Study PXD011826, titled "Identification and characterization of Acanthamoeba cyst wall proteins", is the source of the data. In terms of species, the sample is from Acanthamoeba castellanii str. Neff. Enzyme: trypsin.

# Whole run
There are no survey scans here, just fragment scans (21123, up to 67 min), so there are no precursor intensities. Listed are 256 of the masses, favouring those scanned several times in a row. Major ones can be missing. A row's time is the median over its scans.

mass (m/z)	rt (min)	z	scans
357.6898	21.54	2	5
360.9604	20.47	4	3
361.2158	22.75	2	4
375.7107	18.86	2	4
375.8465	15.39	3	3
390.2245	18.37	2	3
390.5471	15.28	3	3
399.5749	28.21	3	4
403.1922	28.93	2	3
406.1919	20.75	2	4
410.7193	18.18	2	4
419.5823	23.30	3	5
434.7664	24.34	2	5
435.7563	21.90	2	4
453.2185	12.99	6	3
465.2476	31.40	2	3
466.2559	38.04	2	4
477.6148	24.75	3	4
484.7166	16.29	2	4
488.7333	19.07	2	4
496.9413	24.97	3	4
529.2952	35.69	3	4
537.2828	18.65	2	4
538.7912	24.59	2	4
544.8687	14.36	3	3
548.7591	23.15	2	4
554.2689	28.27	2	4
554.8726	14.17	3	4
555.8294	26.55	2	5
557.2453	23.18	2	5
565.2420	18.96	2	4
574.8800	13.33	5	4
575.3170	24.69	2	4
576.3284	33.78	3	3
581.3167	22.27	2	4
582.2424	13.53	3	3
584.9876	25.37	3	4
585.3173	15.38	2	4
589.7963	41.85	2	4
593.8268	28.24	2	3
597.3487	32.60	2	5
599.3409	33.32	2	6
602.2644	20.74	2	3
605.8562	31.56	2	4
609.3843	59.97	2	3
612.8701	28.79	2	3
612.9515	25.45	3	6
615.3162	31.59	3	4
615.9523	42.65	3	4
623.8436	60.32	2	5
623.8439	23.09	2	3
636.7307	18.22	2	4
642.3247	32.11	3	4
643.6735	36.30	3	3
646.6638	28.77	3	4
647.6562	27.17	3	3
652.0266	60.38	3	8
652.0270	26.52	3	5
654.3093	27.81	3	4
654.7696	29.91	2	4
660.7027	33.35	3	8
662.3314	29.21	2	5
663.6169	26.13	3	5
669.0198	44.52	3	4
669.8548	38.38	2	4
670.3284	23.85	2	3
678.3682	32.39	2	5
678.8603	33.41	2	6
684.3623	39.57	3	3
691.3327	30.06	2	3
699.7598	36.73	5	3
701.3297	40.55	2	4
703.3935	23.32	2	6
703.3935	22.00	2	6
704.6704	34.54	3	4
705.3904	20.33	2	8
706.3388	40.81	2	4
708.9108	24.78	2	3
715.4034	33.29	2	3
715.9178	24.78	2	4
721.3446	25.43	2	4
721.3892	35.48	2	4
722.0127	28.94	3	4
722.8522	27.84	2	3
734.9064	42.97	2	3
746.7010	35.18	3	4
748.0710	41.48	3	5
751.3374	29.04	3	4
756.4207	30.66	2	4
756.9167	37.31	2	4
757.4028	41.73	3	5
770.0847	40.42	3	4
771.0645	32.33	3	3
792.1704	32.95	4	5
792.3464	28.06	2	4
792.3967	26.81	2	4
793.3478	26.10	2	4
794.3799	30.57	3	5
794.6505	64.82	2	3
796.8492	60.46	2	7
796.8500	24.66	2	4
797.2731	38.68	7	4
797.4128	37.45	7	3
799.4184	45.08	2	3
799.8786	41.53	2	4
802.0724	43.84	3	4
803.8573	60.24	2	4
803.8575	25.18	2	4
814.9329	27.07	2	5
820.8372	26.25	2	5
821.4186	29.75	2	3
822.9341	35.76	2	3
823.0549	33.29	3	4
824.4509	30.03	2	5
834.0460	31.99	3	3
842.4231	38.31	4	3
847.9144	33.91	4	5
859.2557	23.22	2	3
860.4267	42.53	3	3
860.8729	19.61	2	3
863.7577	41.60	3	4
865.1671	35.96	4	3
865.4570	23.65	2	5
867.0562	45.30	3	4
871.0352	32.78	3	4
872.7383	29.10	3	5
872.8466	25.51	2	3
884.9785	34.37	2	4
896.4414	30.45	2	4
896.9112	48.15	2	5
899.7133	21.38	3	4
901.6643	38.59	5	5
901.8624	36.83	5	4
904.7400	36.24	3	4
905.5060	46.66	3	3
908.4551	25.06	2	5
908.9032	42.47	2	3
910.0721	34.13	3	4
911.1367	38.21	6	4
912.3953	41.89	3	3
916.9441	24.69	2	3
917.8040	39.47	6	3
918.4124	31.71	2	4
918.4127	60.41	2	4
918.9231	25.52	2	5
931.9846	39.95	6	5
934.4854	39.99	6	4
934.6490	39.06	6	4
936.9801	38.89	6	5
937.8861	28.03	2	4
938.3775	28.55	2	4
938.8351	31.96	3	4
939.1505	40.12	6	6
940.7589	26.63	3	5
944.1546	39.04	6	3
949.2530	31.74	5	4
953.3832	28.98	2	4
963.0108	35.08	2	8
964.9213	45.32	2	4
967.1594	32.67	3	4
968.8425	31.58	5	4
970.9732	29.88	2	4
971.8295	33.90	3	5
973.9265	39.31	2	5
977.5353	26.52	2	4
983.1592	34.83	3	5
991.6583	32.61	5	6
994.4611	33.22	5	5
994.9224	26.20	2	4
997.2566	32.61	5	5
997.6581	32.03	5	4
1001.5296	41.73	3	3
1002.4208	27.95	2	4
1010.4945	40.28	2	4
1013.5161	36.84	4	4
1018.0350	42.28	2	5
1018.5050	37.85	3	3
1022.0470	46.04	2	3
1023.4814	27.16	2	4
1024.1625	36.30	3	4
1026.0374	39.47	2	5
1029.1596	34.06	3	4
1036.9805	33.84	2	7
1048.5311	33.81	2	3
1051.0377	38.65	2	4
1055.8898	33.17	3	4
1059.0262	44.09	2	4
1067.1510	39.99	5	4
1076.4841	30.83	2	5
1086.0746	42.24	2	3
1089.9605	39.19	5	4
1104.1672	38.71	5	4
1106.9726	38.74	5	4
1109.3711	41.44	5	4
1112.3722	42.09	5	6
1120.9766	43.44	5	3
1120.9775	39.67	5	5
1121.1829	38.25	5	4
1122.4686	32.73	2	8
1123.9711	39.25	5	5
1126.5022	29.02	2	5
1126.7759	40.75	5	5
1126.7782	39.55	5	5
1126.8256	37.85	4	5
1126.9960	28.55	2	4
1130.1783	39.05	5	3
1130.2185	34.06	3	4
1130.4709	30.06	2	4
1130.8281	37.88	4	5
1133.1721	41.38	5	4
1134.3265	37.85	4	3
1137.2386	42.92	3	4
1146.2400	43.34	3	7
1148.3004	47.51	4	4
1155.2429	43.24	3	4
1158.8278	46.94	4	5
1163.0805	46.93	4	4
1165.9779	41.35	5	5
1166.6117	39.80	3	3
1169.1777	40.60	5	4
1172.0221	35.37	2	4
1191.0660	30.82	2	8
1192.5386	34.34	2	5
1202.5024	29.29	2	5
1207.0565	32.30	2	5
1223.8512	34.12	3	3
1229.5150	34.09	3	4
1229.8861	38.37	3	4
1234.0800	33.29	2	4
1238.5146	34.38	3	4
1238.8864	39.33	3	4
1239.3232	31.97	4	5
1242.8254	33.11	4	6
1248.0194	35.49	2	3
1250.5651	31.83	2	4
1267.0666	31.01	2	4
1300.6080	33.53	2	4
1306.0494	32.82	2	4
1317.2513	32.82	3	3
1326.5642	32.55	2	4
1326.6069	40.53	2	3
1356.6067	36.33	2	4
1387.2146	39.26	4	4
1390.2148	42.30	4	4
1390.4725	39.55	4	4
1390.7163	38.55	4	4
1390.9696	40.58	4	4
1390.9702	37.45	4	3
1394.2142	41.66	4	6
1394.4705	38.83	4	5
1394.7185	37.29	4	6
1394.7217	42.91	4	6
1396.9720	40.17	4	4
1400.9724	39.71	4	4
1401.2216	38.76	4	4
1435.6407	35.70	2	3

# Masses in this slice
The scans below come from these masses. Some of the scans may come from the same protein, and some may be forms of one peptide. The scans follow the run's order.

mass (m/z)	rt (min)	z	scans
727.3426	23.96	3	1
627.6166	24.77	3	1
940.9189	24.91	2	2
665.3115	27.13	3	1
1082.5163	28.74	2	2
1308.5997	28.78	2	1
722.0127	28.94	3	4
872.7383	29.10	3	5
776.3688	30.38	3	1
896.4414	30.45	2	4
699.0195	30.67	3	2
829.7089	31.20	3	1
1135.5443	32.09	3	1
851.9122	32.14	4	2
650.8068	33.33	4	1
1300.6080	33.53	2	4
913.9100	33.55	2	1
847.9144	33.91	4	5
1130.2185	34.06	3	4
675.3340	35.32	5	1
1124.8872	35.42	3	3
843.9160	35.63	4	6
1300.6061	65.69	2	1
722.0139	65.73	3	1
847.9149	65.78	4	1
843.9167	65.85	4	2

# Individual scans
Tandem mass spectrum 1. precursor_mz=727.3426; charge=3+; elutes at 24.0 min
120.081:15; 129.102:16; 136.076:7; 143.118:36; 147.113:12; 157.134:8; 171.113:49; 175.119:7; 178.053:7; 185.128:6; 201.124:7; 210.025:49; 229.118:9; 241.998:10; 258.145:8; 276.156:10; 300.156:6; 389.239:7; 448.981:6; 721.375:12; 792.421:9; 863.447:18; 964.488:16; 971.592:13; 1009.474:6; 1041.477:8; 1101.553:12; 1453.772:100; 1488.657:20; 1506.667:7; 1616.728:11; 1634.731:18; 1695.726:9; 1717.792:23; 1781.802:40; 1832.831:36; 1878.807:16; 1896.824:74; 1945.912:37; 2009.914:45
Rank 1: VALDFEQEM[Oxidation]HTAASSSALEK
Reliability: near certain
Interpreted peaks:
y17	1896.82
b2	171.11
y18	2009.91
y16	1781.80
y18-CH4SO	1945.91
a2	143.12
y17-CH4SO	1832.83
y14-NH3	1488.66
y15	1634.73
y9	863.45
y17-H2O	1878.81
y10	964.49
y1-H2O	129.10
immonium F	120.08
y11	1101.55
y7	721.38
y1	147.11
y15-H2O	1616.73
y2	276.16
internal-LD	229.12
internal-AL-CO	157.13
y2-H2O	258.15
y3	389.24
internal-LD-CO	201.12
internal-ALD	300.16
internal-AL	185.13

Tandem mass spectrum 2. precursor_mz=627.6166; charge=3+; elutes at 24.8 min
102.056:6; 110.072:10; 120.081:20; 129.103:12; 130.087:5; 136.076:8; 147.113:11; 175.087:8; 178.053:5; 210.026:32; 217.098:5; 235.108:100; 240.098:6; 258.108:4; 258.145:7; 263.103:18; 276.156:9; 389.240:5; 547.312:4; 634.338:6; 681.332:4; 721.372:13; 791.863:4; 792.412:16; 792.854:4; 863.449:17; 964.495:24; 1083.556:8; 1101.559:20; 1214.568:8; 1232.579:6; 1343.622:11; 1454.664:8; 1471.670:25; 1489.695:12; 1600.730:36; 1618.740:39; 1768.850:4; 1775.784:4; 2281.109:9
Compared with scan 1, the neutral mass is about 299.18 Da lighter. The peaks in common include that scan's y1, y2, y3, y7, y9, y10 and y11.
Rank 1: DFEQEMHTAASSSALEK
Reliability: near certain
Interpreted peaks:
a2	235.11
y15	1618.74
y15-H2O	1600.73
y10	964.50
immonium F	120.08
y11	1101.56
b2	263.10
y9	863.45
y8	792.41
y7	721.37
y14	1489.70
y1-H2O	129.10
y13-H2O	1343.62
y1	147.11
immonium H	110.07
y2	276.16
y2-H2O	258.15
y6	634.34
immonium E	102.06
internal-EQ-H2O	240.10
y3	389.24
y1-NH3	130.09
y5	547.31
internal-EQ	258.11

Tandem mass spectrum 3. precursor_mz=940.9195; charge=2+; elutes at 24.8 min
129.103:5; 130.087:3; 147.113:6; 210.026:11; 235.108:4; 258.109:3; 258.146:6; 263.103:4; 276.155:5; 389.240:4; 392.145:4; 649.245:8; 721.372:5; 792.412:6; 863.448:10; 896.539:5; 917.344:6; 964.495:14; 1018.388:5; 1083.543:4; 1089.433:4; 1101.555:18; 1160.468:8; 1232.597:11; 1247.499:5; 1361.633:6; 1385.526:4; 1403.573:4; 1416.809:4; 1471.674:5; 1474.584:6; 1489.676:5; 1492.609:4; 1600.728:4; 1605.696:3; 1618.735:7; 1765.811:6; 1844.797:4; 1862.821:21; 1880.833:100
Same neutral mass as scan 2, in a different charge state and at about the same time. Shared peaks include that scan's y2, y3, y7, y8, y9, y10, y11 and y15.
Rank 1: DFEQEMHTAASSSALEK
Reliability: near certain
Interpreted peaks:
precursor	1880.83
y11	1101.56
y10	964.50
y12	1232.60
y9	863.45
b10	1160.47
b5	649.25
y15	1618.74
y13	1361.63
y1	147.11
y16	1765.81
b14-H2O	1474.58
y8	792.41
b7	917.34
y2-H2O	258.15
y2	276.16
b11	1247.50
y7	721.37
b8	1018.39
y1-H2O	129.10
y14-H2O	1471.67
a2	235.11
y3	389.24
b2	263.10
b9	1089.43
y15-H2O	1600.73
y11-H2O	1083.54
b3	392.15
b14	1492.61
y1-NH3	130.09
internal-EQ	258.11
b15	1605.70

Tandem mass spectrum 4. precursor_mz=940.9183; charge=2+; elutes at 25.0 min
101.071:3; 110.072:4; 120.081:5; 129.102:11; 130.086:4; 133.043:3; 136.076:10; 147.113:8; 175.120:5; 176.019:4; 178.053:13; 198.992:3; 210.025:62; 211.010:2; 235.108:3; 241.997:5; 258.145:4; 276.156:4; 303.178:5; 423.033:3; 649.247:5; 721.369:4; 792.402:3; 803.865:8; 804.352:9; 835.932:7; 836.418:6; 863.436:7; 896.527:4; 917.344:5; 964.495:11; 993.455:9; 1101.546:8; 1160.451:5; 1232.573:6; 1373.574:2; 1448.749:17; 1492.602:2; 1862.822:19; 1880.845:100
Same precursor as scan 3 and at about the same time. Recurring here: that scan's y1, y2, y7, y8, y9, y10, y11 and y12.
Rank 1: DFEQEMHTAASSSALEK
Reliability: near certain
Interpreted peaks:
y10	964.50
y1-H2O	129.10
y11	1101.55
y1	147.11
y9	863.44
y12	1232.57
immonium F	120.08
b10	1160.45
b5	649.25
b7	917.34
immonium H	110.07
y7	721.37
y2	276.16
y2-H2O	258.15
y1-NH3	130.09
a2	235.11
immonium Q	101.07
y8	792.40
b14	1492.60

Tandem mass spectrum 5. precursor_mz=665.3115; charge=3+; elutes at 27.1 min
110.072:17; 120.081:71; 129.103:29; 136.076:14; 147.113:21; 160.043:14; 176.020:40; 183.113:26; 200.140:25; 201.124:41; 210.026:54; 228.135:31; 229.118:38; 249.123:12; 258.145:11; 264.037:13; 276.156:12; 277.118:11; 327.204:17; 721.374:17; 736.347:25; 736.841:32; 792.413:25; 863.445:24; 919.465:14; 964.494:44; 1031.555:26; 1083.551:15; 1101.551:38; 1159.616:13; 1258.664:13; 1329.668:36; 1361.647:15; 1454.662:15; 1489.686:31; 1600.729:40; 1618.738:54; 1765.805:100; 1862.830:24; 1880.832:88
Compared with scan 2, the neutral mass is about 113.08 Da heavier. Shared peaks include that scan's y2, y7, y8, y9, y10, y11, y14 and y15.
Rank 1: LDFEQEMHTAASSSALEK
Reliability: near certain
Interpreted peaks:
y16	1765.81
y17	1880.83
immonium F	120.08
y15	1618.74
y10	964.49
a2	201.12
y15-H2O	1600.73
b2	229.12
y11	1101.55
y14-NH3^2	736.84
y14	1489.69
y1-H2O	129.10
y14-H2O^2	736.35
y8	792.41
y17-H2O	1862.83
y9	863.45
y1	147.11
y7	721.37
immonium H	110.07
y13	1361.65
y11-H2O	1083.55
internal-FE-CO	249.12
y2	276.16
y2-H2O	258.15
internal-FE	277.12

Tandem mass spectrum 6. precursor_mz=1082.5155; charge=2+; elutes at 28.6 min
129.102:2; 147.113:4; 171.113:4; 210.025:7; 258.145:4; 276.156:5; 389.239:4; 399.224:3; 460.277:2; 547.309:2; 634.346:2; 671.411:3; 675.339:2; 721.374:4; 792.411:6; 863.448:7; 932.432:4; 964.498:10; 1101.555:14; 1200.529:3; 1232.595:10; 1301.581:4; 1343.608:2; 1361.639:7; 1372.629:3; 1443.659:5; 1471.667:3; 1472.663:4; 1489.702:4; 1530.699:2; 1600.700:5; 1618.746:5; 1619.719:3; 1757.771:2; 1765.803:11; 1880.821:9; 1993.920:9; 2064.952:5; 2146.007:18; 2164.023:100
Against scan 1, the neutral mass is about 15.99 Da lighter. Shared peaks include that scan's b2, y1, y2, y3, y7, y9, y10 and y11. Moved by the same mass: that scan's y15 to 1618.75, y16 to 1765.80, y17 to 1880.82, y18 to 1993.92.
Rank 1: VALDFEQEMHTAASSSALEK
Reliability: near certain
Interpreted peaks:
precursor	2164.02
y11	1101.56
y16	1765.80
y10	964.50
y12	1232.60
y17	1880.82
y18	1993.92
y13	1361.64
y9	863.45
y8	792.41
y15	1618.75
y2	276.16
b13	1443.66
b15-NH3	1600.70
y19	2064.95
y7	721.37
b2	171.11
y14	1489.70
b8	932.43
y3	389.24
y2-H2O	258.15
b11	1301.58
y14-NH3	1472.66
y1	147.11
b4	399.22
b10	1200.53
b12	1372.63
y6	634.35
y1-H2O	129.10
y5	547.31
b14	1530.70
b6	675.34
y4	460.28
b17-H2O	1757.77

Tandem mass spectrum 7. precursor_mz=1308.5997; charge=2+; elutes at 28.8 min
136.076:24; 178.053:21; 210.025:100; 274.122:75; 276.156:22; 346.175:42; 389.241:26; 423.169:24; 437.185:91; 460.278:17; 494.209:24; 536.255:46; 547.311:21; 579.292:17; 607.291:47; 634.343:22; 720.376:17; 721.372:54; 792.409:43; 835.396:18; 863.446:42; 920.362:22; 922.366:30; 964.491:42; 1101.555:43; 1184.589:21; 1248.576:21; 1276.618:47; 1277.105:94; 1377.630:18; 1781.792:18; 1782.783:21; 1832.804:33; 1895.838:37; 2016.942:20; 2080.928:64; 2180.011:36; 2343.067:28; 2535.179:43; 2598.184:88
Relative to scan 1, the neutral mass is about 436.18 Da heavier. The peaks in common include scan 1's y2, y3, y7, y9, y10, y11 and y16. Shifted by that mass: that scan's b2 to 607.29 (b5 here).
Rank 1: LC[Carbamidomethyl]YVALDFEQEM[Oxidation]HTAASSSALEK
Reliability: near certain
Interpreted peaks:
b3	437.19
b2	274.12
y19	2080.93
y7	721.37
b5	607.29
b4	536.26
y11	1101.56
y8	792.41
y10	964.49
y9	863.45
b16	1895.84
y20	2180.01
y21	2343.07
y3	389.24
immonium Y	136.08
internal-C[Carbamidomethyl]YV	423.17
internal-C[Carbamidomethyl]YVA	494.21
y6	634.34
y2	276.16
y16 M+1	1782.78
y12	1248.58
y12-CH4SO	1184.59
y5	547.31
y19-CH4SO	2016.94
b7	835.40
y13	1377.63
y16	1781.79
b6	720.38
y4	460.28
a5	579.29

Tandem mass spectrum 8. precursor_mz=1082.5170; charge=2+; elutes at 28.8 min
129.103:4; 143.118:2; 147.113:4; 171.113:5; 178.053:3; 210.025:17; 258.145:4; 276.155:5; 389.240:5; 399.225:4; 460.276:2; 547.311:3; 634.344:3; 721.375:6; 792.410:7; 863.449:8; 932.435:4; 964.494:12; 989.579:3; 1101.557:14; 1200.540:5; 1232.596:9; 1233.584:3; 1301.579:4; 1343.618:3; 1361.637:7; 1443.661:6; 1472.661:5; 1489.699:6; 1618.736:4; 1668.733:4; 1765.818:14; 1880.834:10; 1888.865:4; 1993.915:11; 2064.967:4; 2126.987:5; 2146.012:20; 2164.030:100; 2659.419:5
The same precursor as scan 6 and at about the same time. Recurring here: that scan's y12, y13, y14, y15, y16, y17, y18 and y19.
Rank 1: VALDFEQEMHTAASSSALEK
Reliability: near certain
Interpreted peaks:
precursor	2164.03
y11	1101.56
y16	1765.82
y10	964.49
y18	1993.92
y17	1880.83
y12	1232.60
y9	863.45
y13	1361.64
y8	792.41
b13	1443.66
y14	1489.70
y7	721.38
b10	1200.54
y3	389.24
y14-NH3	1472.66
b2	171.11
y2	276.16
b11	1301.58
y19	2064.97
b8	932.44
y1-H2O	129.10
y15	1618.74
y2-H2O	258.15
b4	399.23
y1	147.11
b18	1888.87
y6	634.34
y5	547.31
y13-H2O	1343.62
a2	143.12
y4	460.28

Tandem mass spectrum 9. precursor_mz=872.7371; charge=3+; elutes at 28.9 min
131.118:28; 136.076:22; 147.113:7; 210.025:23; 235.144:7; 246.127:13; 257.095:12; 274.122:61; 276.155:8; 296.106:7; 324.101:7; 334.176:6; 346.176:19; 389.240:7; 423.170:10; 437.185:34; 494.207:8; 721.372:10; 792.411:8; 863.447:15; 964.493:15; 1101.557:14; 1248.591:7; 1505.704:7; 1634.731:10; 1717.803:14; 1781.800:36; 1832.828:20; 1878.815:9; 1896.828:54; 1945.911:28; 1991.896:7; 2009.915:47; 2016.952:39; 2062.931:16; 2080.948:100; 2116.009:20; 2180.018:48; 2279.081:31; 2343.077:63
Same neutral mass as scan 7, at another charge and at about the same time. Recurring here: scan 7's y9, y10, y11, y12, y16, y19, y20 and y21.
Rank 1: LC[Carbamidomethyl]YVALDFEQEM[Oxidation]HTAASSSALEK
Reliability: near certain
Interpreted peaks:
y19	2080.95
y21	2343.08
b2	274.12
y17	1896.83
y20	2180.02
y18	2009.92
y19-CH4SO	2016.95
y16	1781.80
b3	437.19
y21-CH4SO	2279.08
y18-CH4SO	1945.91
immonium Y	136.08
y20-CH4SO	2116.01
y17-CH4SO	1832.83
y19-H2O	2062.93
y10	964.49
y9	863.45
y16-CH4SO	1717.80
y11	1101.56
a2	246.13
y15	1634.73
internal-C[Carbamidomethyl]YV	423.17
y7	721.37
b16-NH3	1878.82
y2	276.16
y8	792.41
internal-C[Carbamidomethyl]YVA	494.21
internal-C[Carbamidomethyl]Y	324.10
y18-H2O	1991.90
internal-C[Carbamidomethyl]Y-CO	296.11
y3	389.24
y12	1248.59
y1	147.11
internal-YVA	334.18

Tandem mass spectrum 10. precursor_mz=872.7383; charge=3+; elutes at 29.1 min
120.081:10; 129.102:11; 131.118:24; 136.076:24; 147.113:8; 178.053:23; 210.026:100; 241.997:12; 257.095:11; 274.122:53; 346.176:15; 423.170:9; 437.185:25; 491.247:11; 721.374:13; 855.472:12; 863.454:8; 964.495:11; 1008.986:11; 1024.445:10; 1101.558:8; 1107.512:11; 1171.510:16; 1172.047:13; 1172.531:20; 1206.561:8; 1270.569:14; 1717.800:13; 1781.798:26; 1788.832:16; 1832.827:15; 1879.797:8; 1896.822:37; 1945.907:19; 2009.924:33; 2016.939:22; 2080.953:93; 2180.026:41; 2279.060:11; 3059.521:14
The same precursor as scan 9 and at about the same time. Shared peaks include that scan's y9, y10, y11, y16, y17, y18, y19 and y20.
Rank 1: LC[Carbamidomethyl]YVALDFEQEM[Oxidation]HTAASSSALEK
Reliability: near certain
Interpreted peaks:
y19	2080.95
b2	274.12
y20	2180.03
y17	1896.82
y18	2009.92
y16	1781.80
b3	437.19
immonium Y	136.08
y18-CH4SO	1945.91
y17-CH4SO	1832.83
y7	721.37
y21^2	1172.05
y16-CH4SO	1717.80
y1-H2O	129.10
y10	964.50
immonium F	120.08
internal-C[Carbamidomethyl]YV	423.17
y9	863.45
y1	147.11
y11	1101.56
y17-NH3	1879.80

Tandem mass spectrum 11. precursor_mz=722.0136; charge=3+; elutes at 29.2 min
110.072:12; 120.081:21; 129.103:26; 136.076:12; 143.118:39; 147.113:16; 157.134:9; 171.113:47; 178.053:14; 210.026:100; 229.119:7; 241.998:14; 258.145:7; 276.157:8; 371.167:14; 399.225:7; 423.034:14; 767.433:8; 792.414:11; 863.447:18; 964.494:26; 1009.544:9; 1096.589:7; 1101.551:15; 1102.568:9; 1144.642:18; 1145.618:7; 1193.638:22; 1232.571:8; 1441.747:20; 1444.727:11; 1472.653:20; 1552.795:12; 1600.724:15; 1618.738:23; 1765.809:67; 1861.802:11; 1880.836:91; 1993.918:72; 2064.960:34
Same neutral mass as scan 8, in a different charge state and at about the same time. Shared peaks include scan 8's y9, y10, y11, y15, y16, y17, y18 and y19.
Rank 1: VALDFEQEMHTAASSSALEK
Reliability: near certain
Interpreted peaks:
y17	1880.84
y18	1993.92
y16	1765.81
b2	171.11
a2	143.12
y19	2064.96
y1-H2O	129.10
y10	964.49
y15	1618.74
immonium F	120.08
y9	863.45
y1	147.11
y11	1101.55
immonium H	110.07
y8	792.41
y2	276.16
b4	399.23
y2-H2O	258.15
internal-LD	229.12

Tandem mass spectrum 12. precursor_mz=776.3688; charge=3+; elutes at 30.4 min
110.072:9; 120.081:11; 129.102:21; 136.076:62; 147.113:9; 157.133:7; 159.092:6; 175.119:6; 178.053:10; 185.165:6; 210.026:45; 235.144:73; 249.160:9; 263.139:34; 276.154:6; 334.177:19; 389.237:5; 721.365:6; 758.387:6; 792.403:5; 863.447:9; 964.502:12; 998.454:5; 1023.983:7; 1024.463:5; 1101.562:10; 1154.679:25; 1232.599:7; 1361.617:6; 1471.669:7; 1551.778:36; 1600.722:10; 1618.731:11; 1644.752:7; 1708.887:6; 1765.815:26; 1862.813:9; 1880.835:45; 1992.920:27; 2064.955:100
Relative to scan 8, this peptide measures about 163.07 Da heavier. Shared peaks include that scan's y10, y11, y12, y13, y15, y16, y17 and y19. Moved by the same mass: scan 8's b2 to 334.18 (b3 here).
Rank 1: YVALDFEQEMHTAASSSALEK
Reliability: near certain
Interpreted peaks:
y19	2064.96
a2	235.14
immonium Y	136.08
y17	1880.84
b2	263.14
y16	1765.82
y1-H2O	129.10
b3	334.18
y10	964.50
immonium F	120.08
y15	1618.73
y11	1101.56
y15-H2O	1600.72
y9	863.45
y17-H2O	1862.81
immonium H	110.07
y1	147.11
y12	1232.60
y14-H2O	1471.67
y19-H2O^2	1023.98
y2	276.15
y13	1361.62
y7	721.37
y8	792.40
y3	389.24
y19-NH3^2	1024.46

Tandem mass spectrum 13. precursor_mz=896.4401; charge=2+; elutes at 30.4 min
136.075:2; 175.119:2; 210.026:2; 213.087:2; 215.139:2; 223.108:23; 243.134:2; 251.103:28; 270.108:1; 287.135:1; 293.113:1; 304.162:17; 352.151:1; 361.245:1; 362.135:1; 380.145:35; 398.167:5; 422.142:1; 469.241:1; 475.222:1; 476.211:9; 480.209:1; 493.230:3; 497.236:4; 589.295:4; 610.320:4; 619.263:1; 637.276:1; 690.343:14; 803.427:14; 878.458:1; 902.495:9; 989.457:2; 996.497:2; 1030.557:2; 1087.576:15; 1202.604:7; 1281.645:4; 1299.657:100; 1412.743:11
Rank 1: SYELPDGQVITIGDER
Reliability: near certain
Interpreted peaks:
y12	1299.66
b3	380.15
b2	251.10
a2	223.11
y2	304.16
y10	1087.58
y6	690.34
y7	803.43
y13	1412.74
y4	476.21
y8	902.50
y11	1202.60
internal-PDGQ	398.17
internal-PDGQV	497.24
y5	589.30
y12-H2O	1281.65
internal-PDGQVI	610.32
b4	493.23
y1	175.12
y9	1030.56
internal-IT	215.14
internal-PD	213.09
immonium Y	136.08
internal-EL	243.13
b9	989.46
y2-NH3	287.14
internal-YE	293.11
a3	352.15
b3-H2O	362.14
b4-H2O	475.22
internal-PDG	270.11

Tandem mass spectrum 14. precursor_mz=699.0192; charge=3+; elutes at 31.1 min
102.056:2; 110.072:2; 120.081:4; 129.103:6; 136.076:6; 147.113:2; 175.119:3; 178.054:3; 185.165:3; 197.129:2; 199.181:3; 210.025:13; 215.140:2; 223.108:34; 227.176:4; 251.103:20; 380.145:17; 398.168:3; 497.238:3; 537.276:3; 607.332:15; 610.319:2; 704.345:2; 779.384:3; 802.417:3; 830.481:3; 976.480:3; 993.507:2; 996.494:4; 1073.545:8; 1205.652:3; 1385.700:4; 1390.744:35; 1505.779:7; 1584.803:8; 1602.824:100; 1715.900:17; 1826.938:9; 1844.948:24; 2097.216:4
Against scan 13, the neutral mass is about 303.17 Da heavier. Shared peaks include that scan's b2, b3 and y1. Moved by the same mass: scan 13's y2 to 607.33 (y4 here), y4 to 779.38 (y6 here), y6 to 993.51 (y8 here), y8 to 1205.65 (y10 here), y10 to 1390.74 (y12 here).
Rank 1: SYELPDGQVITIGDERFR
Reliability: near certain
Interpreted peaks:
y14	1602.82
y12	1390.74
a2	223.11
y16	1844.95
b2	251.10
y15	1715.90
b3	380.15
y4	607.33
y16-H2O	1826.94
y14-H2O	1584.80
y13	1505.78
immonium Y	136.08
immonium F	120.08
y6	779.38
internal-PDGQ	398.17
y1	175.12
internal-PDGQV	497.24
y10	1205.65
y8-NH3	976.48
internal-PDGQVI	610.32
y8	993.51
internal-IT	215.14
internal-IT-H2O	197.13
y5-H2O	704.35
immonium E	102.06

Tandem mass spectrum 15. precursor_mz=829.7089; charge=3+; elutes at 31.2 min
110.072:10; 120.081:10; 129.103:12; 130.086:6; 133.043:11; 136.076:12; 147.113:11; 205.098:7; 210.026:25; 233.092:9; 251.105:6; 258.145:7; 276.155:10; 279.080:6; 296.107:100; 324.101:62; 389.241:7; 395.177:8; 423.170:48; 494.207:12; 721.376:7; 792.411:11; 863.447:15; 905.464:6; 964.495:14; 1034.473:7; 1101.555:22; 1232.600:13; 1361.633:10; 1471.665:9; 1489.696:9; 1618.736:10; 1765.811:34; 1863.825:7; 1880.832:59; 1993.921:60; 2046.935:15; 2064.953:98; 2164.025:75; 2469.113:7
Compared with scan 12, this peptide measures about 160.02 Da heavier. Shared peaks include scan 12's y10, y11, y12, y13, y15, y16, y17 and y19. Shifted by that mass: scan 12's b2 to 423.17 (b3 here), b3 to 494.21 (b4 here).
Rank 1: C[Carbamidomethyl]YVALDFEQEMHTAASSSALEK
Reliability: near certain
Interpreted peaks:
a2	296.11
y19	2064.95
y20	2164.03
b2	324.10
y18	1993.92
y17	1880.83
b3	423.17
y16	1765.81
y11	1101.56
y19-H2O	2046.94
y9	863.45
y10	964.50
y12	1232.60
y1-H2O	129.10
b4	494.21
immonium Y	136.08
y1	147.11
y8	792.41
a1	133.04
y2	276.16
y15	1618.74
immonium H	110.07
y13	1361.63
immonium F	120.08
y14	1489.70
a3	395.18
y2-H2O	258.15
y3	389.24
y7	721.38
y1-NH3	130.09

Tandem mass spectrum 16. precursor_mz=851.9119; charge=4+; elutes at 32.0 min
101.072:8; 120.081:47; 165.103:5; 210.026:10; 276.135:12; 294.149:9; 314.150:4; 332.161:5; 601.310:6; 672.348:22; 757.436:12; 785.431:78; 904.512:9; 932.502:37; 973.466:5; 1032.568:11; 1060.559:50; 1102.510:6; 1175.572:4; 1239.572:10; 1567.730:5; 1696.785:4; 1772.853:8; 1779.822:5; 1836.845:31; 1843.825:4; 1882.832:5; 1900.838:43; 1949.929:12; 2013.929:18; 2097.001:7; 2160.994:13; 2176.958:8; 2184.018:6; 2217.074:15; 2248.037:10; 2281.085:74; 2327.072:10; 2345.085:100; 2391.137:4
Rank 1: FRAPEALFQPSFLGM[Oxidation]ESAGIHETTYNSIM[Oxidation]K
Reliability: near certain
Interpreted peaks:
y21	2345.09
b7	785.43
y21-CH4SO	2281.09
b9	1060.56
immonium F	120.08
y17	1900.84
b8	932.50
y17-CH4SO	1836.85
b6	672.35
y18	2013.93
y19	2160.99
y18-CH4SO	1949.93
a7	757.44
internal-FQ	276.14
a9	1032.57
y21-H2O	2327.07
y10	1239.57
y20	2248.04
y2	294.15
immonium Q	101.07
y19-CH4SO	2097.00
y9	1102.51
y20-CH4SO	2184.02
b5	601.31
y8	973.47
internal-PSF	332.16
y17-H2O	1882.83
y16-CH4SO	1779.82
y16	1843.83
y15	1696.79
internal-PSF-H2O	314.15
y10-CH4SO	1175.57

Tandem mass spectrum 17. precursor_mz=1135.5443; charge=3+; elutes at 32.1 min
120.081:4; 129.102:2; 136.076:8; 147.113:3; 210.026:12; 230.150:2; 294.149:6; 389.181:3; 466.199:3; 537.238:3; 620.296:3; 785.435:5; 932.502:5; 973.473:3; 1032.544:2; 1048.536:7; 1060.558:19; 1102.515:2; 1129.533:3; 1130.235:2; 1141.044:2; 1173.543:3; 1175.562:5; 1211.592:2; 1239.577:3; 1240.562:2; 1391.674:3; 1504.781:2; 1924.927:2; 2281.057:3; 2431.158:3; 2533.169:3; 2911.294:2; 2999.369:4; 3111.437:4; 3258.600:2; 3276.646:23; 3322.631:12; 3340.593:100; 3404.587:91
The same neutral mass as scan 16, in a different charge state and at about the same time. The peaks in common include that scan's b7, b8, b9, y2, y8, y9 and y10.
Rank 1: FRAPEALFQPSFLGM[Oxidation]ESAGIHETTYNSIM[Oxidation]K
Reliability: very likely
Interpreted peaks:
b9	1060.56
immonium Y	136.08
y2	294.15
b8	932.50
b7	785.44
immonium F	120.08
b28	3111.44
y10	1239.58
y12-H2O	1391.67
y1	147.11
y8	973.47
precursor-H2O^3	1129.53
y10^2	620.30
b23	2533.17
y2-CH4SO	230.15
y9	1102.52
y1-H2O	129.10
b13	1504.78
b17	1924.93

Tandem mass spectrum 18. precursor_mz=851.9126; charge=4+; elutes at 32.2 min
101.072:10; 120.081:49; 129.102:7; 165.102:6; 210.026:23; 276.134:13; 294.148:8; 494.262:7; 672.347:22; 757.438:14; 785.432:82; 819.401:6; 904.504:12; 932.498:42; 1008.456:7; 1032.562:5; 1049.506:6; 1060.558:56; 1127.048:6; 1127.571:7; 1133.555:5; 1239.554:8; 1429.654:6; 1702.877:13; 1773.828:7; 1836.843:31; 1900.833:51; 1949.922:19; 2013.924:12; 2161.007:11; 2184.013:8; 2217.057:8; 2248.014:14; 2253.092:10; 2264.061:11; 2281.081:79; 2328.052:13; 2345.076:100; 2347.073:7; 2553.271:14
The same precursor as scan 16 and at about the same time. Shared peaks include that scan's b9, y2, y10, y17, y18, y19, y20 and y21.
Rank 1: FRAPEALFQPSFLGM[Oxidation]ESAGIHETTYNSIM[Oxidation]K
Reliability: very likely
Interpreted peaks:
y21	2345.08
b7	785.43
y21-CH4SO	2281.08
b9	1060.56
y17	1900.83
immonium F	120.08
b8	932.50
y17-CH4SO	1836.84
b6	672.35
y18-CH4SO	1949.92
y20	2248.01
a7	757.44
y21-NH3	2328.05
internal-FQ	276.13
a8	904.50
y18	2013.92
y19	2161.01
immonium Q	101.07
y2	294.15
y20-CH4SO	2184.01
y10	1239.55
y1-H2O	129.10
y4	494.26
a9	1032.56

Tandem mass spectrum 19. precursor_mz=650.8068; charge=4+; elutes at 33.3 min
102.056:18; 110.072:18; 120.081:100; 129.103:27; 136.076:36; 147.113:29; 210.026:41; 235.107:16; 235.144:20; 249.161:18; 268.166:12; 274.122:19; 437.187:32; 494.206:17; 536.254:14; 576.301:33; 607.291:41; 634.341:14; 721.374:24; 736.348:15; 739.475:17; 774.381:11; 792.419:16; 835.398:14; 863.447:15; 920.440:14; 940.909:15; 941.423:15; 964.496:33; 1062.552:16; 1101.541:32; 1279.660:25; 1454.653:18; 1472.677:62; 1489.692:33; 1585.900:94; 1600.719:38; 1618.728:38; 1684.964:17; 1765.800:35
Compared with scan 7, the neutral mass is about 15.99 Da lighter. The peaks in common include scan 7's b5, b7, y6, y7, y8, y9, y10 and y11. Moved by the same mass: scan 7's y16 to 1765.80.
Rank 1: LC[Carbamidomethyl]YVALDFEQEMHTAASSSALEK
Reliability: near certain
Interpreted peaks:
immonium F	120.08
y14-NH3	1472.68
b5	607.29
y15	1618.73
y15-H2O	1600.72
immonium Y	136.08
y16	1765.80
y14	1489.69
y10	964.50
y11	1101.54
b3	437.19
y1	147.11
y1-H2O	129.10
y7	721.37
b2	274.12
immonium H	110.07
immonium E	102.06
internal-C[Carbamidomethyl]YVA	494.21
y8	792.42
y17^2	940.91
y14-H2O^2	736.35
y9	863.45
b7	835.40
b4	536.25
y6	634.34

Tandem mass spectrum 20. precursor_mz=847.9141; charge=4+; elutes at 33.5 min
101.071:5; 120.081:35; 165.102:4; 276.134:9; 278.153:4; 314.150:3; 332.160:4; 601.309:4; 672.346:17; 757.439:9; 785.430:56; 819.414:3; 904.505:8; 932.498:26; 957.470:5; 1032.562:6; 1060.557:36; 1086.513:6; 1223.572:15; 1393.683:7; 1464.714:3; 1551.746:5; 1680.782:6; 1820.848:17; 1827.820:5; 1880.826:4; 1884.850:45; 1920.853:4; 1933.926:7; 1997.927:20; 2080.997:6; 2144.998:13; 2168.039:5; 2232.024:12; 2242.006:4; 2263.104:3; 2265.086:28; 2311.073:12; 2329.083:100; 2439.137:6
Relative to scan 17, this peptide measures about 15.98 Da lighter. Recurring here: scan 17's b7, b8 and b9. Shifted by that mass: scan 17's y8 to 957.47, y9 to 1086.51, y10 to 1223.57.
Rank 1: FRAPEALFQPSFLGM[Oxidation]ESAGIHETTYNSIMK
Reliability: near certain
Interpreted peaks:
y21	2329.08
b7	785.43
y17	1884.85
b9	1060.56
immonium F	120.08
y21-CH4SO	2265.09
b8	932.50
y18	1997.93
y17-CH4SO	1820.85
b6	672.35
y10	1223.57
y19	2145.00
y21-H2O	2311.07
y20	2232.02
a7	757.44
internal-FQ	276.13
a8	904.51
y18-CH4SO	1933.93
y12	1393.68
y9	1086.51
y15	1680.78
a9	1032.56
y19-CH4SO	2081.00
y22-H2O	2439.14
y14	1551.75
immonium Q	101.07
y8	957.47
y16	1827.82
y20-CH4SO	2168.04
b5	601.31
y2	278.15
internal-PSF	332.16
y13	1464.71
internal-PSF-H2O	314.15

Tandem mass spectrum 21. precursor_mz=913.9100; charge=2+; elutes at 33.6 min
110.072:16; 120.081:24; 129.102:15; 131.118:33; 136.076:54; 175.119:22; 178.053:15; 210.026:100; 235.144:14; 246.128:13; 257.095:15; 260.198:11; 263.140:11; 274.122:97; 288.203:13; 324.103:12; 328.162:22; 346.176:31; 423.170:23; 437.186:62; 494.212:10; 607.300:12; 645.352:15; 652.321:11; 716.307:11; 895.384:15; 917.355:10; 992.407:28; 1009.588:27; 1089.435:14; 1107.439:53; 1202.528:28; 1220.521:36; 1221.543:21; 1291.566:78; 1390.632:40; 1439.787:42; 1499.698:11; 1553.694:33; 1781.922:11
Against scan 19, this peptide measures about 773.39 Da lighter. The peaks in common include scan 19's b2, b3 and b5. Moved by the same mass: scan 19's y14 to 716.31 (y6 here), y16 to 992.41 (y8 here).
Rank 1: LC[Carbamidomethyl]YVALDFEQEMHTA
Reliability: near certain
Interpreted peaks:
b2	274.12
y11	1291.57
b3	437.19
immonium Y	136.08
y9	1107.44
y12	1390.63
y10	1220.52
y13	1553.69
y8	992.41
y10-H2O	1202.53
immonium F	120.08
y7^2	423.17
y3	328.16
immonium H	110.07
y9-H2O	1089.44
internal-YV-CO	235.14
a2	246.13
internal-C[Carbamidomethyl]Y	324.10
b5	607.30
y6	716.31
internal-YV	263.14

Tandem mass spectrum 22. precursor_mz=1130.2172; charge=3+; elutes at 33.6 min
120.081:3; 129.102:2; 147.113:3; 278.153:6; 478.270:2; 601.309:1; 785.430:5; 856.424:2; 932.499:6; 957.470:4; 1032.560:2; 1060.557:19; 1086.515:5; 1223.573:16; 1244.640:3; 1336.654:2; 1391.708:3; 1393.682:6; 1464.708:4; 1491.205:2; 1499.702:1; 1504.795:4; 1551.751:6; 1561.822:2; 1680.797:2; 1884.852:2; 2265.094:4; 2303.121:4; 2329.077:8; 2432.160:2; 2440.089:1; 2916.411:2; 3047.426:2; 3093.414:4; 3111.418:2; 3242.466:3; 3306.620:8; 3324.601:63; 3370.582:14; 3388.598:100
Same neutral mass as scan 20, at another charge and at about the same time. The peaks in common include scan 20's y9, y10, y12, y13, y14, y15, y17 and y21.
Rank 1: FRAPEALFQPSFLGM[Oxidation]ESAGIHETTYNSIMK
Reliability: near certain
Interpreted peaks:
b9	1060.56
y10	1223.57
y21	2329.08
y12	1393.68
b8	932.50
y2	278.15
y14	1551.75
b7	785.43
y9	1086.52
y21-CH4SO	2265.09
b13	1504.80
y8	957.47
b21	2303.12
y13	1464.71
y1	147.11
b12	1391.71
immonium F	120.08
b11	1244.64
y17	1884.85
b22	2432.16
y1-H2O	129.10
b27-NH3^2	1491.21
y15	1680.80
b14	1561.82
y7	856.42
a9	1032.56
y11	1336.65
y4	478.27
b5	601.31
b27^2	1499.70

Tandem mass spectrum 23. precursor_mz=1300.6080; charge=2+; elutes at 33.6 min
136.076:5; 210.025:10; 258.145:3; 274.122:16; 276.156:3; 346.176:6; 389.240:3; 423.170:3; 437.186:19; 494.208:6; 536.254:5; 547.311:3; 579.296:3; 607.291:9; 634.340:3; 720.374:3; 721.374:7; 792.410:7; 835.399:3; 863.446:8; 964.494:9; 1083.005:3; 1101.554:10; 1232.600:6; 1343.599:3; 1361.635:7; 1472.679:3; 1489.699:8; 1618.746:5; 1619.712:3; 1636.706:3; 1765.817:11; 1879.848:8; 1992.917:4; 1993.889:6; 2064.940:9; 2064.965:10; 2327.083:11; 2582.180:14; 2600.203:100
Same neutral mass as scan 19, at another charge and at about the same time. The peaks in common include that scan's y7, y8, y9, y10, y11, y14, y15 and y16.
Rank 1: LC[Carbamidomethyl]YVALDFEQEMHTAASSSALEK
Reliability: near certain
Interpreted peaks:
precursor	2600.20
b3	437.19
b2	274.12
y21	2327.08
y16	1765.82
y11	1101.55
y19	2064.97
y10	964.49
b5	607.29
y14	1489.70
b16	1879.85
y9	863.45
y7	721.37
y13	1361.64
y8	792.41
y12	1232.60
internal-C[Carbamidomethyl]YVA	494.21
immonium Y	136.08
b4	536.25
y15	1618.75
a5	579.30
y3	389.24
b13	1636.71
y5	547.31
internal-C[Carbamidomethyl]YV	423.17
y2	276.16
y14-NH3	1472.68
y6	634.34
b6	720.37
y2-H2O	258.15
b7	835.40

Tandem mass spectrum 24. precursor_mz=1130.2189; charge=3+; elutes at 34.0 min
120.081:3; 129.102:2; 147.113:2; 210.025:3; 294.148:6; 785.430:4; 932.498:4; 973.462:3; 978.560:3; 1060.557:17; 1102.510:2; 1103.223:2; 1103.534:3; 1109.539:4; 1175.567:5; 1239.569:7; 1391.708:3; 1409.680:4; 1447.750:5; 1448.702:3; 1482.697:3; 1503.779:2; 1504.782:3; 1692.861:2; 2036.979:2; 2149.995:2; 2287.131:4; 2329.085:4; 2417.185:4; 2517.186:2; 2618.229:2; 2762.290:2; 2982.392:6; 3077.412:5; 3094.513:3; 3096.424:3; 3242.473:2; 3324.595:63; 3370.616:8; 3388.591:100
Same precursor as scan 22 and at about the same time. A modification may sit on another residue here, which would move the fragments between the two sites. The peaks in common include scan 22's b7, b8, b9, b12, b13, y1 and y21.
Rank 1: FRAPEALFQPSFLGMESAGIHETTYNSIM[Oxidation]K
Reliability: near certain
Interpreted peaks:
b9	1060.56
y10	1239.57
b27	2982.39
y2	294.15
y10-CH4SO	1175.57
b7	785.43
b21	2287.13
b8	932.50
y21	2329.09
y12	1409.68
b12	1391.71
b13	1504.78
y8	973.46
immonium F	120.08
b27-H2O^2	1482.70
y1-H2O	129.10
b19	2036.98
y9	1102.51
y1	147.11
b15	1692.86

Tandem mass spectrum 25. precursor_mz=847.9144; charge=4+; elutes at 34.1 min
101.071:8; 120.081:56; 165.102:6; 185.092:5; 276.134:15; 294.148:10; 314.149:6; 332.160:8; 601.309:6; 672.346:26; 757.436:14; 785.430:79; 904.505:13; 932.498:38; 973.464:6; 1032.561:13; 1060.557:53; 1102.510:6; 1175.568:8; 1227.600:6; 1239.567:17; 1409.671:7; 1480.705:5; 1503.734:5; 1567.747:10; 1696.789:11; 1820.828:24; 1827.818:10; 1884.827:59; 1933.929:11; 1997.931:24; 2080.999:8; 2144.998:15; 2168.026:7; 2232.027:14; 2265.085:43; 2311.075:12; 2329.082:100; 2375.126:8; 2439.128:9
The same precursor as scan 20. A modification may sit on another residue here, which would move the fragments between the two sites. Shared peaks include scan 20's b7, b8, b9, y16, y18, y19, y20 and y21.
Rank 1: FRAPEALFQPSFLGMESAGIHETTYNSIM[Oxidation]K
Reliability: near certain
Interpreted peaks:
y21	2329.08
b7	785.43
immonium F	120.08
b9	1060.56
y21-CH4SO	2265.09
b8	932.50
b6	672.35
y18	1997.93
y10	1239.57
internal-FQ	276.13
y19	2145.00
y20	2232.03
a7	757.44
a9	1032.56
a8	904.51
y21-H2O	2311.08
y15	1696.79
y18-CH4SO	1933.93
y2	294.15
y16	1827.82
y14	1567.75
y22-H2O	2439.13
internal-PSF	332.16
y19-CH4SO	2081.00
y10-CH4SO	1175.57
immonium Q	101.07
y12	1409.67
y20-CH4SO	2168.03
internal-PSF-H2O	314.15
b5	601.31
y9	1102.51
y8	973.46
y13	1480.71
internal-PS	185.09
y14-CH4SO	1503.73

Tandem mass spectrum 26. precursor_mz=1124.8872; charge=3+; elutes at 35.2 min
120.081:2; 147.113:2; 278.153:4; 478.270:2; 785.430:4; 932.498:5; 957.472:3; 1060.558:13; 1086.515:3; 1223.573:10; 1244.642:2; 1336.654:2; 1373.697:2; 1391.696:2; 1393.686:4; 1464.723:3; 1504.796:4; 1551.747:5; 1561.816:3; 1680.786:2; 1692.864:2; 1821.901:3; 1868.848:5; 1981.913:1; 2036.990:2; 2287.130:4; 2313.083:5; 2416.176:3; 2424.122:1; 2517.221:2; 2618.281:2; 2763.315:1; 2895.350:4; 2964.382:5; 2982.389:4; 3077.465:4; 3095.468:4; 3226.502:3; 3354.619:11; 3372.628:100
Against scan 20, this peptide measures about 15.99 Da lighter. Recurring here: that scan's y2, y8, y9, y10, y12, y13, y14 and y15. Moved by the same mass: scan 20's y17 to 1868.85, y21 to 2313.08.
Rank 1: FRAPEALFQPSFLGMESAGIHETTYNSIMK
Reliability: near certain
Interpreted peaks:
precursor	3372.63
b9	1060.56
y10	1223.57
y21	2313.08
b27-H2O	2964.38
y17	1868.85
y14	1551.75
b8	932.50
b28-H2O	3077.47
b28	3095.47
b7	785.43
y12	1393.69
b21	2287.13
y2	278.15
b13	1504.80
b27	2982.39
b14	1561.82
b22	2416.18
y9	1086.52
b16	1821.90
y8	957.47
y13	1464.72
y15	1680.79
immonium F	120.08
y1	147.11
b19	2036.99
b11	1244.64
y4	478.27
b15	1692.86
b23	2517.22
b24	2618.28
y11	1336.65
b12-H2O	1373.70
b25-H2O	2763.32
y22-NH3	2424.12

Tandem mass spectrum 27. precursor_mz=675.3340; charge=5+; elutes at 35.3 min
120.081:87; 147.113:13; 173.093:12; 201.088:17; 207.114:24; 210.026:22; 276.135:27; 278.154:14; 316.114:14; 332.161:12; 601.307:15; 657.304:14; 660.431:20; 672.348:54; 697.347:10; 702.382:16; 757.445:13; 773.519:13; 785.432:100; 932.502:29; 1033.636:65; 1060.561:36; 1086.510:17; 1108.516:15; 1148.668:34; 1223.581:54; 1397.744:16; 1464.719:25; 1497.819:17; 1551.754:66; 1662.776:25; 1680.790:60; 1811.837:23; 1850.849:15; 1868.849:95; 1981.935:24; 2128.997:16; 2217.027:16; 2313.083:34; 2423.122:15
Same neutral mass as scan 26, in a different charge state and at about the same time. The peaks in common include scan 26's y2, y9, y10, y13, y14, y15, y17 and y21.
Rank 1: FRAPEALFQPSFLGMESAGIHETTYNSIMK
Reliability: near certain
Interpreted peaks:
b7	785.43
y17	1868.85
immonium F	120.08
y14	1551.75
y15	1680.79
y10	1223.58
b6	672.35
b9	1060.56
y21	2313.08
b8	932.50
internal-FQ	276.14
y15-H2O	1662.78
y13	1464.72
y18	1981.94
y16	1811.84
y9	1086.51
internal-EA	201.09
y19	2129.00
b5	601.31
y17-H2O	1850.85
y20^2	1108.52
y22-H2O	2423.12
y2	278.15
y1	147.11
internal-PSF	332.16
internal-EA-CO	173.09
y12^2	697.35

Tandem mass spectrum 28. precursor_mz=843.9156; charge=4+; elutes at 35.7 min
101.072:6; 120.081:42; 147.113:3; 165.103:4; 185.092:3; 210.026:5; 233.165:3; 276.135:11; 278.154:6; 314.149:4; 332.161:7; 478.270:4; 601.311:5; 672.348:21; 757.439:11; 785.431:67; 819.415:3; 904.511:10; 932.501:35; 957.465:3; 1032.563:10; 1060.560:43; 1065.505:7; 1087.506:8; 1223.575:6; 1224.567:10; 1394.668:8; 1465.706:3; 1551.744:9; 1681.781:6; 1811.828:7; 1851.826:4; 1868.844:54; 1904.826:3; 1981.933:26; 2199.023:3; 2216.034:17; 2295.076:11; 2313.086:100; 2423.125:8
Same neutral mass as scan 27, at another charge and at about the same time. Shared peaks include scan 27's y1, y2, y10, y14, y16, y17, y18 and y21.
Rank 1: FRAPEALFQPSFLGMESAGIHETTYNSIMK
Reliability: near certain
Interpreted peaks:
y21	2313.09
b7	785.43
y17	1868.84
b9	1060.56
immonium F	120.08
b8	932.50
y18	1981.93
b6	672.35
y20	2216.03
y21-H2O	2295.08
internal-FQ	276.14
a7	757.44
a9	1032.56
a8	904.51
y14	1551.74
y22-H2O	2423.13
internal-PSF	332.16
y16	1811.83
y2	278.15
immonium Q	101.07
y10	1223.58
b5	601.31
internal-PSF-H2O	314.15
y4	478.27
y17-NH3	1851.83
internal-PS	185.09
y8	957.47
y1	147.11
y20-NH3	2199.02

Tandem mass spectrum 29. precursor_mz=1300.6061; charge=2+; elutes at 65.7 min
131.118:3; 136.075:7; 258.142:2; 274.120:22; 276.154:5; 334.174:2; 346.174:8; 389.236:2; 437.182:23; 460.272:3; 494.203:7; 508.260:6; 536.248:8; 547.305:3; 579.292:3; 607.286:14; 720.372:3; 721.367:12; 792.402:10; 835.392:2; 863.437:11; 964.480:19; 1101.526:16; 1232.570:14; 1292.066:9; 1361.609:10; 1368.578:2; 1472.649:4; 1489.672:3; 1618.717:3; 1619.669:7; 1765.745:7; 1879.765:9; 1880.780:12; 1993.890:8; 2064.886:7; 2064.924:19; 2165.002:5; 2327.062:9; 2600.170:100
The same neutral mass as scan 19, at another charge, but 32 min later. The peaks in common include scan 19's b7, y7, y8, y9, y10, y11, y14 and y15.
Rank 1: LC[Carbamidomethyl]YVALDFEQEMHTAASSSALEK
Reliability: near certain
Interpreted peaks:
precursor	2600.17
b3	437.18
b2	274.12
y10	964.48
y19	2064.92
y11	1101.53
b5	607.29
y12	1232.57
y7	721.37
y9	863.44
y8	792.40
y13	1361.61
precursor-NH3^2	1292.07
y21	2327.06
y18	1993.89
b4	536.25
internal-C[Carbamidomethyl]YVA	494.20
b13-NH3	1619.67
immonium Y	136.08
y2	276.15
y14-NH3	1472.65
y14	1489.67
b6	720.37
y15	1618.72
a5	579.29
y5	547.31
y4	460.27
b7	835.39
b11	1368.58
y2-H2O	258.14
y3	389.24
internal-YVA	334.17

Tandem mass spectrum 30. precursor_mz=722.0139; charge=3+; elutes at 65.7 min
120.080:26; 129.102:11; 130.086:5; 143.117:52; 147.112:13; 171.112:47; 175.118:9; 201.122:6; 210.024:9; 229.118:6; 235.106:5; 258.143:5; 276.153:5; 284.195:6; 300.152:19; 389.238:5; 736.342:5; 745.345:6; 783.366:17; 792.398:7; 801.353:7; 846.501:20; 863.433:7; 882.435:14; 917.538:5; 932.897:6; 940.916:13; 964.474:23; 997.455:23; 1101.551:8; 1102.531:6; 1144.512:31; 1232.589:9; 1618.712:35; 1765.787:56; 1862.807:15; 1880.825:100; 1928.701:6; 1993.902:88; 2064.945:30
Same neutral mass as scan 8, at another charge, but 37 min later. Shared peaks include that scan's y10, y11, y12, y15, y16, y17, y18 and y19.
Rank 1: VALDFEQEMHTAASSSALEK
Reliability: near certain
Interpreted peaks:
y17	1880.83
y18	1993.90
y16	1765.79
a2	143.12
b2	171.11
y15	1618.71
y19	2064.95
immonium F	120.08
y10	964.47
y18^2	997.46
internal-ALD	300.15
y17-H2O	1862.81
y1	147.11
y17^2	940.92
y1-H2O	129.10
y12	1232.59
y11	1101.55
y8	792.40
y15-NH3^2	801.35
y9	863.43
b3	284.20
y14^2	745.35
internal-LD	229.12
internal-LD-CO	201.12
y1-NH3	130.09
y14-H2O^2	736.34
y2-H2O	258.14
y3	389.24
y2	276.15

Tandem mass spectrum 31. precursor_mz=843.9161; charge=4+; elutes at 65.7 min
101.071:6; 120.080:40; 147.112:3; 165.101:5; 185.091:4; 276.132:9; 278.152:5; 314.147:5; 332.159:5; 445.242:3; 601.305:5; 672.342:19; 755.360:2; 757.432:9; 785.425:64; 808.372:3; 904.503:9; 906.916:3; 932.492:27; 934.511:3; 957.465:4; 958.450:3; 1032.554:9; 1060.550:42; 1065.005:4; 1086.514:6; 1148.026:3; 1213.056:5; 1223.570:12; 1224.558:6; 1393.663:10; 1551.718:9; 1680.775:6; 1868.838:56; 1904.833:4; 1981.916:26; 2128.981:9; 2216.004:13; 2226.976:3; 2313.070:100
Same neutral mass as scan 27, in a different charge state, but 30 min later. Recurring here: scan 27's y2, y9, y10, y15, y17, y18, y19 and y21.
Rank 1: FRAPEALFQPSFLGMESAGIHETTYNSIMK
Reliability: near certain
Interpreted peaks:
y21	2313.07
b7	785.43
y17	1868.84
b9	1060.55
immonium F	120.08
b8	932.49
y18	1981.92
b6	672.34
y20	2216.00
y10	1223.57
y12	1393.66
internal-FQ	276.13
y19	2128.98
a9	1032.55
a8	904.50
a7	757.43
y15	1680.78
y9	1086.51
immonium Q	101.07
internal-PSF	332.16
y2	278.15
b5	601.31
internal-PSF-H2O	314.15
y19^2	1065.01
y8	957.47
internal-PS	185.09
y1	147.11
internal-PSFL	445.24
y21-H2O^2	1148.03

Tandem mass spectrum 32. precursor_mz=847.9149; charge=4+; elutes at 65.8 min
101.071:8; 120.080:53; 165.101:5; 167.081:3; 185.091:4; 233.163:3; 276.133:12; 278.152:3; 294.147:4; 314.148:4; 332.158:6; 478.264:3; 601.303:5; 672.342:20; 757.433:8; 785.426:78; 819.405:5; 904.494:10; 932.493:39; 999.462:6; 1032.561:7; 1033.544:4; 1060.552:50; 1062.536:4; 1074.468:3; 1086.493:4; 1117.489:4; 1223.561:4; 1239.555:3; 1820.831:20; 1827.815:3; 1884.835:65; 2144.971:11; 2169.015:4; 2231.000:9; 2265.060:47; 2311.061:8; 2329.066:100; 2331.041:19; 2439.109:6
The same neutral mass as scan 22, in a different charge state, but 32 min later. The peaks in common include that scan's b7, b8, b9, y2, y4, y10, y17 and y21.
Rank 1: FRAPEALFQPSFLGM[Oxidation]ESAGIHETTYNSIMK
Reliability: likely
Runners-up: FRAPEALFQPSFLGMESAGIHETTYNSIM[Oxidation]K (long shot)
The fragments leave the site open.
Interpreted peaks for the leading candidate:
y21	2329.07
b7	785.43
y17	1884.84
immonium F	120.08
b9	1060.55
y21-CH4SO	2265.06
b8	932.49
b6	672.34
y17-CH4SO	1820.83
internal-FQ	276.13
y19	2144.97
a8	904.49
a7	757.43
y21-H2O	2311.06
immonium Q	101.07
a9	1032.56
y18^2	999.46
internal-PSF	332.16
y22-H2O	2439.11
b5	601.30
internal-PS	185.09
y10	1223.56
internal-PSF-H2O	314.15
y4	478.26
y2	278.15
internal-PS-H2O	167.08
y16	1827.82

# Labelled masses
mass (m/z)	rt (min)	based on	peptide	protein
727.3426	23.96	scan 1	VALDFEQEM[Oxidation]HTAASSSALEK	Actin-1, putative (L8HCZ7)
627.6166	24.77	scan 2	DFEQEMHTAASSSALEK	Actin-1, putative (L8HCZ7)
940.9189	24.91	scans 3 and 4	DFEQEMHTAASSSALEK	Actin-1, putative (L8HCZ7)
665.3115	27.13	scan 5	LDFEQEMHTAASSSALEK	Actin-1, putative (L8HCZ7)
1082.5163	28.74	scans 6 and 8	VALDFEQEMHTAASSSALEK	Actin-1, putative (L8HCZ7)
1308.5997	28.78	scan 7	LC[Carbamidomethyl]YVALDFEQEM[Oxidation]HTAASSSALEK	Actin-1, putative (L8HCZ7)
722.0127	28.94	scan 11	VALDFEQEMHTAASSSALEK	Actin-1, putative (L8HCZ7)
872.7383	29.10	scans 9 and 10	LC[Carbamidomethyl]YVALDFEQEM[Oxidation]HTAASSSALEK	Actin-1, putative (L8HCZ7)
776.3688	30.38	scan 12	YVALDFEQEMHTAASSSALEK	Actin-1, putative (L8HCZ7)
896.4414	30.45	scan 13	SYELPDGQVITIGDER	Actin-1, putative (L8HCZ7) (or a close relative)
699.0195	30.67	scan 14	SYELPDGQVITIGDERFR	Actin-1, putative (L8HCZ7) (or a close relative)
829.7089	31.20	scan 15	C[Carbamidomethyl]YVALDFEQEMHTAASSSALEK	Actin-1, putative (L8HCZ7)
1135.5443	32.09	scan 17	FRAPEALFQPSFLGM[Oxidation]ESAGIHETTYNSIM[Oxidation]K	Actin-1, putative (L8HCZ7)
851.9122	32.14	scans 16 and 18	FRAPEALFQPSFLGM[Oxidation]ESAGIHETTYNSIM[Oxidation]K	Actin-1, putative (L8HCZ7)
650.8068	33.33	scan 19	LC[Carbamidomethyl]YVALDFEQEMHTAASSSALEK	Actin-1, putative (L8HCZ7)
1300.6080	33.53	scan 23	LC[Carbamidomethyl]YVALDFEQEMHTAASSSALEK	Actin-1, putative (L8HCZ7)
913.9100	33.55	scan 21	LC[Carbamidomethyl]YVALDFEQEMHTA	Actin-1, putative (L8HCZ7)
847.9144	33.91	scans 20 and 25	FRAPEALFQPSFLGMESAGIHETTYNSIM[Oxidation]K	Actin-1, putative (L8HCZ7)
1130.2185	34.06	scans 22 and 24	FRAPEALFQPSFLGM[Oxidation]ESAGIHETTYNSIMK	Actin-1, putative (L8HCZ7)
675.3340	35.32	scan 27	FRAPEALFQPSFLGMESAGIHETTYNSIMK	Actin-1, putative (L8HCZ7)
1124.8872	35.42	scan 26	FRAPEALFQPSFLGMESAGIHETTYNSIMK	Actin-1, putative (L8HCZ7)
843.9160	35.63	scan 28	FRAPEALFQPSFLGMESAGIHETTYNSIMK	Actin-1, putative (L8HCZ7)
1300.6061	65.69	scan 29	LC[Carbamidomethyl]YVALDFEQEMHTAASSSALEK	Actin-1, putative (L8HCZ7)
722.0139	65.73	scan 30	VALDFEQEMHTAASSSALEK	Actin-1, putative (L8HCZ7)
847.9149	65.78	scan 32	FRAPEALFQPSFLGM[Oxidation]ESAGIHETTYNSIMK (site uncertain)	Actin-1, putative (L8HCZ7)
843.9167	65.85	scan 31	FRAPEALFQPSFLGMESAGIHETTYNSIMK	Actin-1, putative (L8HCZ7)

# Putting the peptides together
- Scans 1, 2, 3, 4, 5, 6, 7, 8, 9, 10, 11, 12, 13, 14, 15, 16, 17, 18, 19, 20, 21, 22, 23, 24, 25, 26, 27, 28, 29, 30, 31 and 32: 10 peptides of Actin-1, putative (ACA1_036280, L8HCZ7). These scans cover residues 216-284 of its 375 residues. 2 of the peptides could also come from a close relative.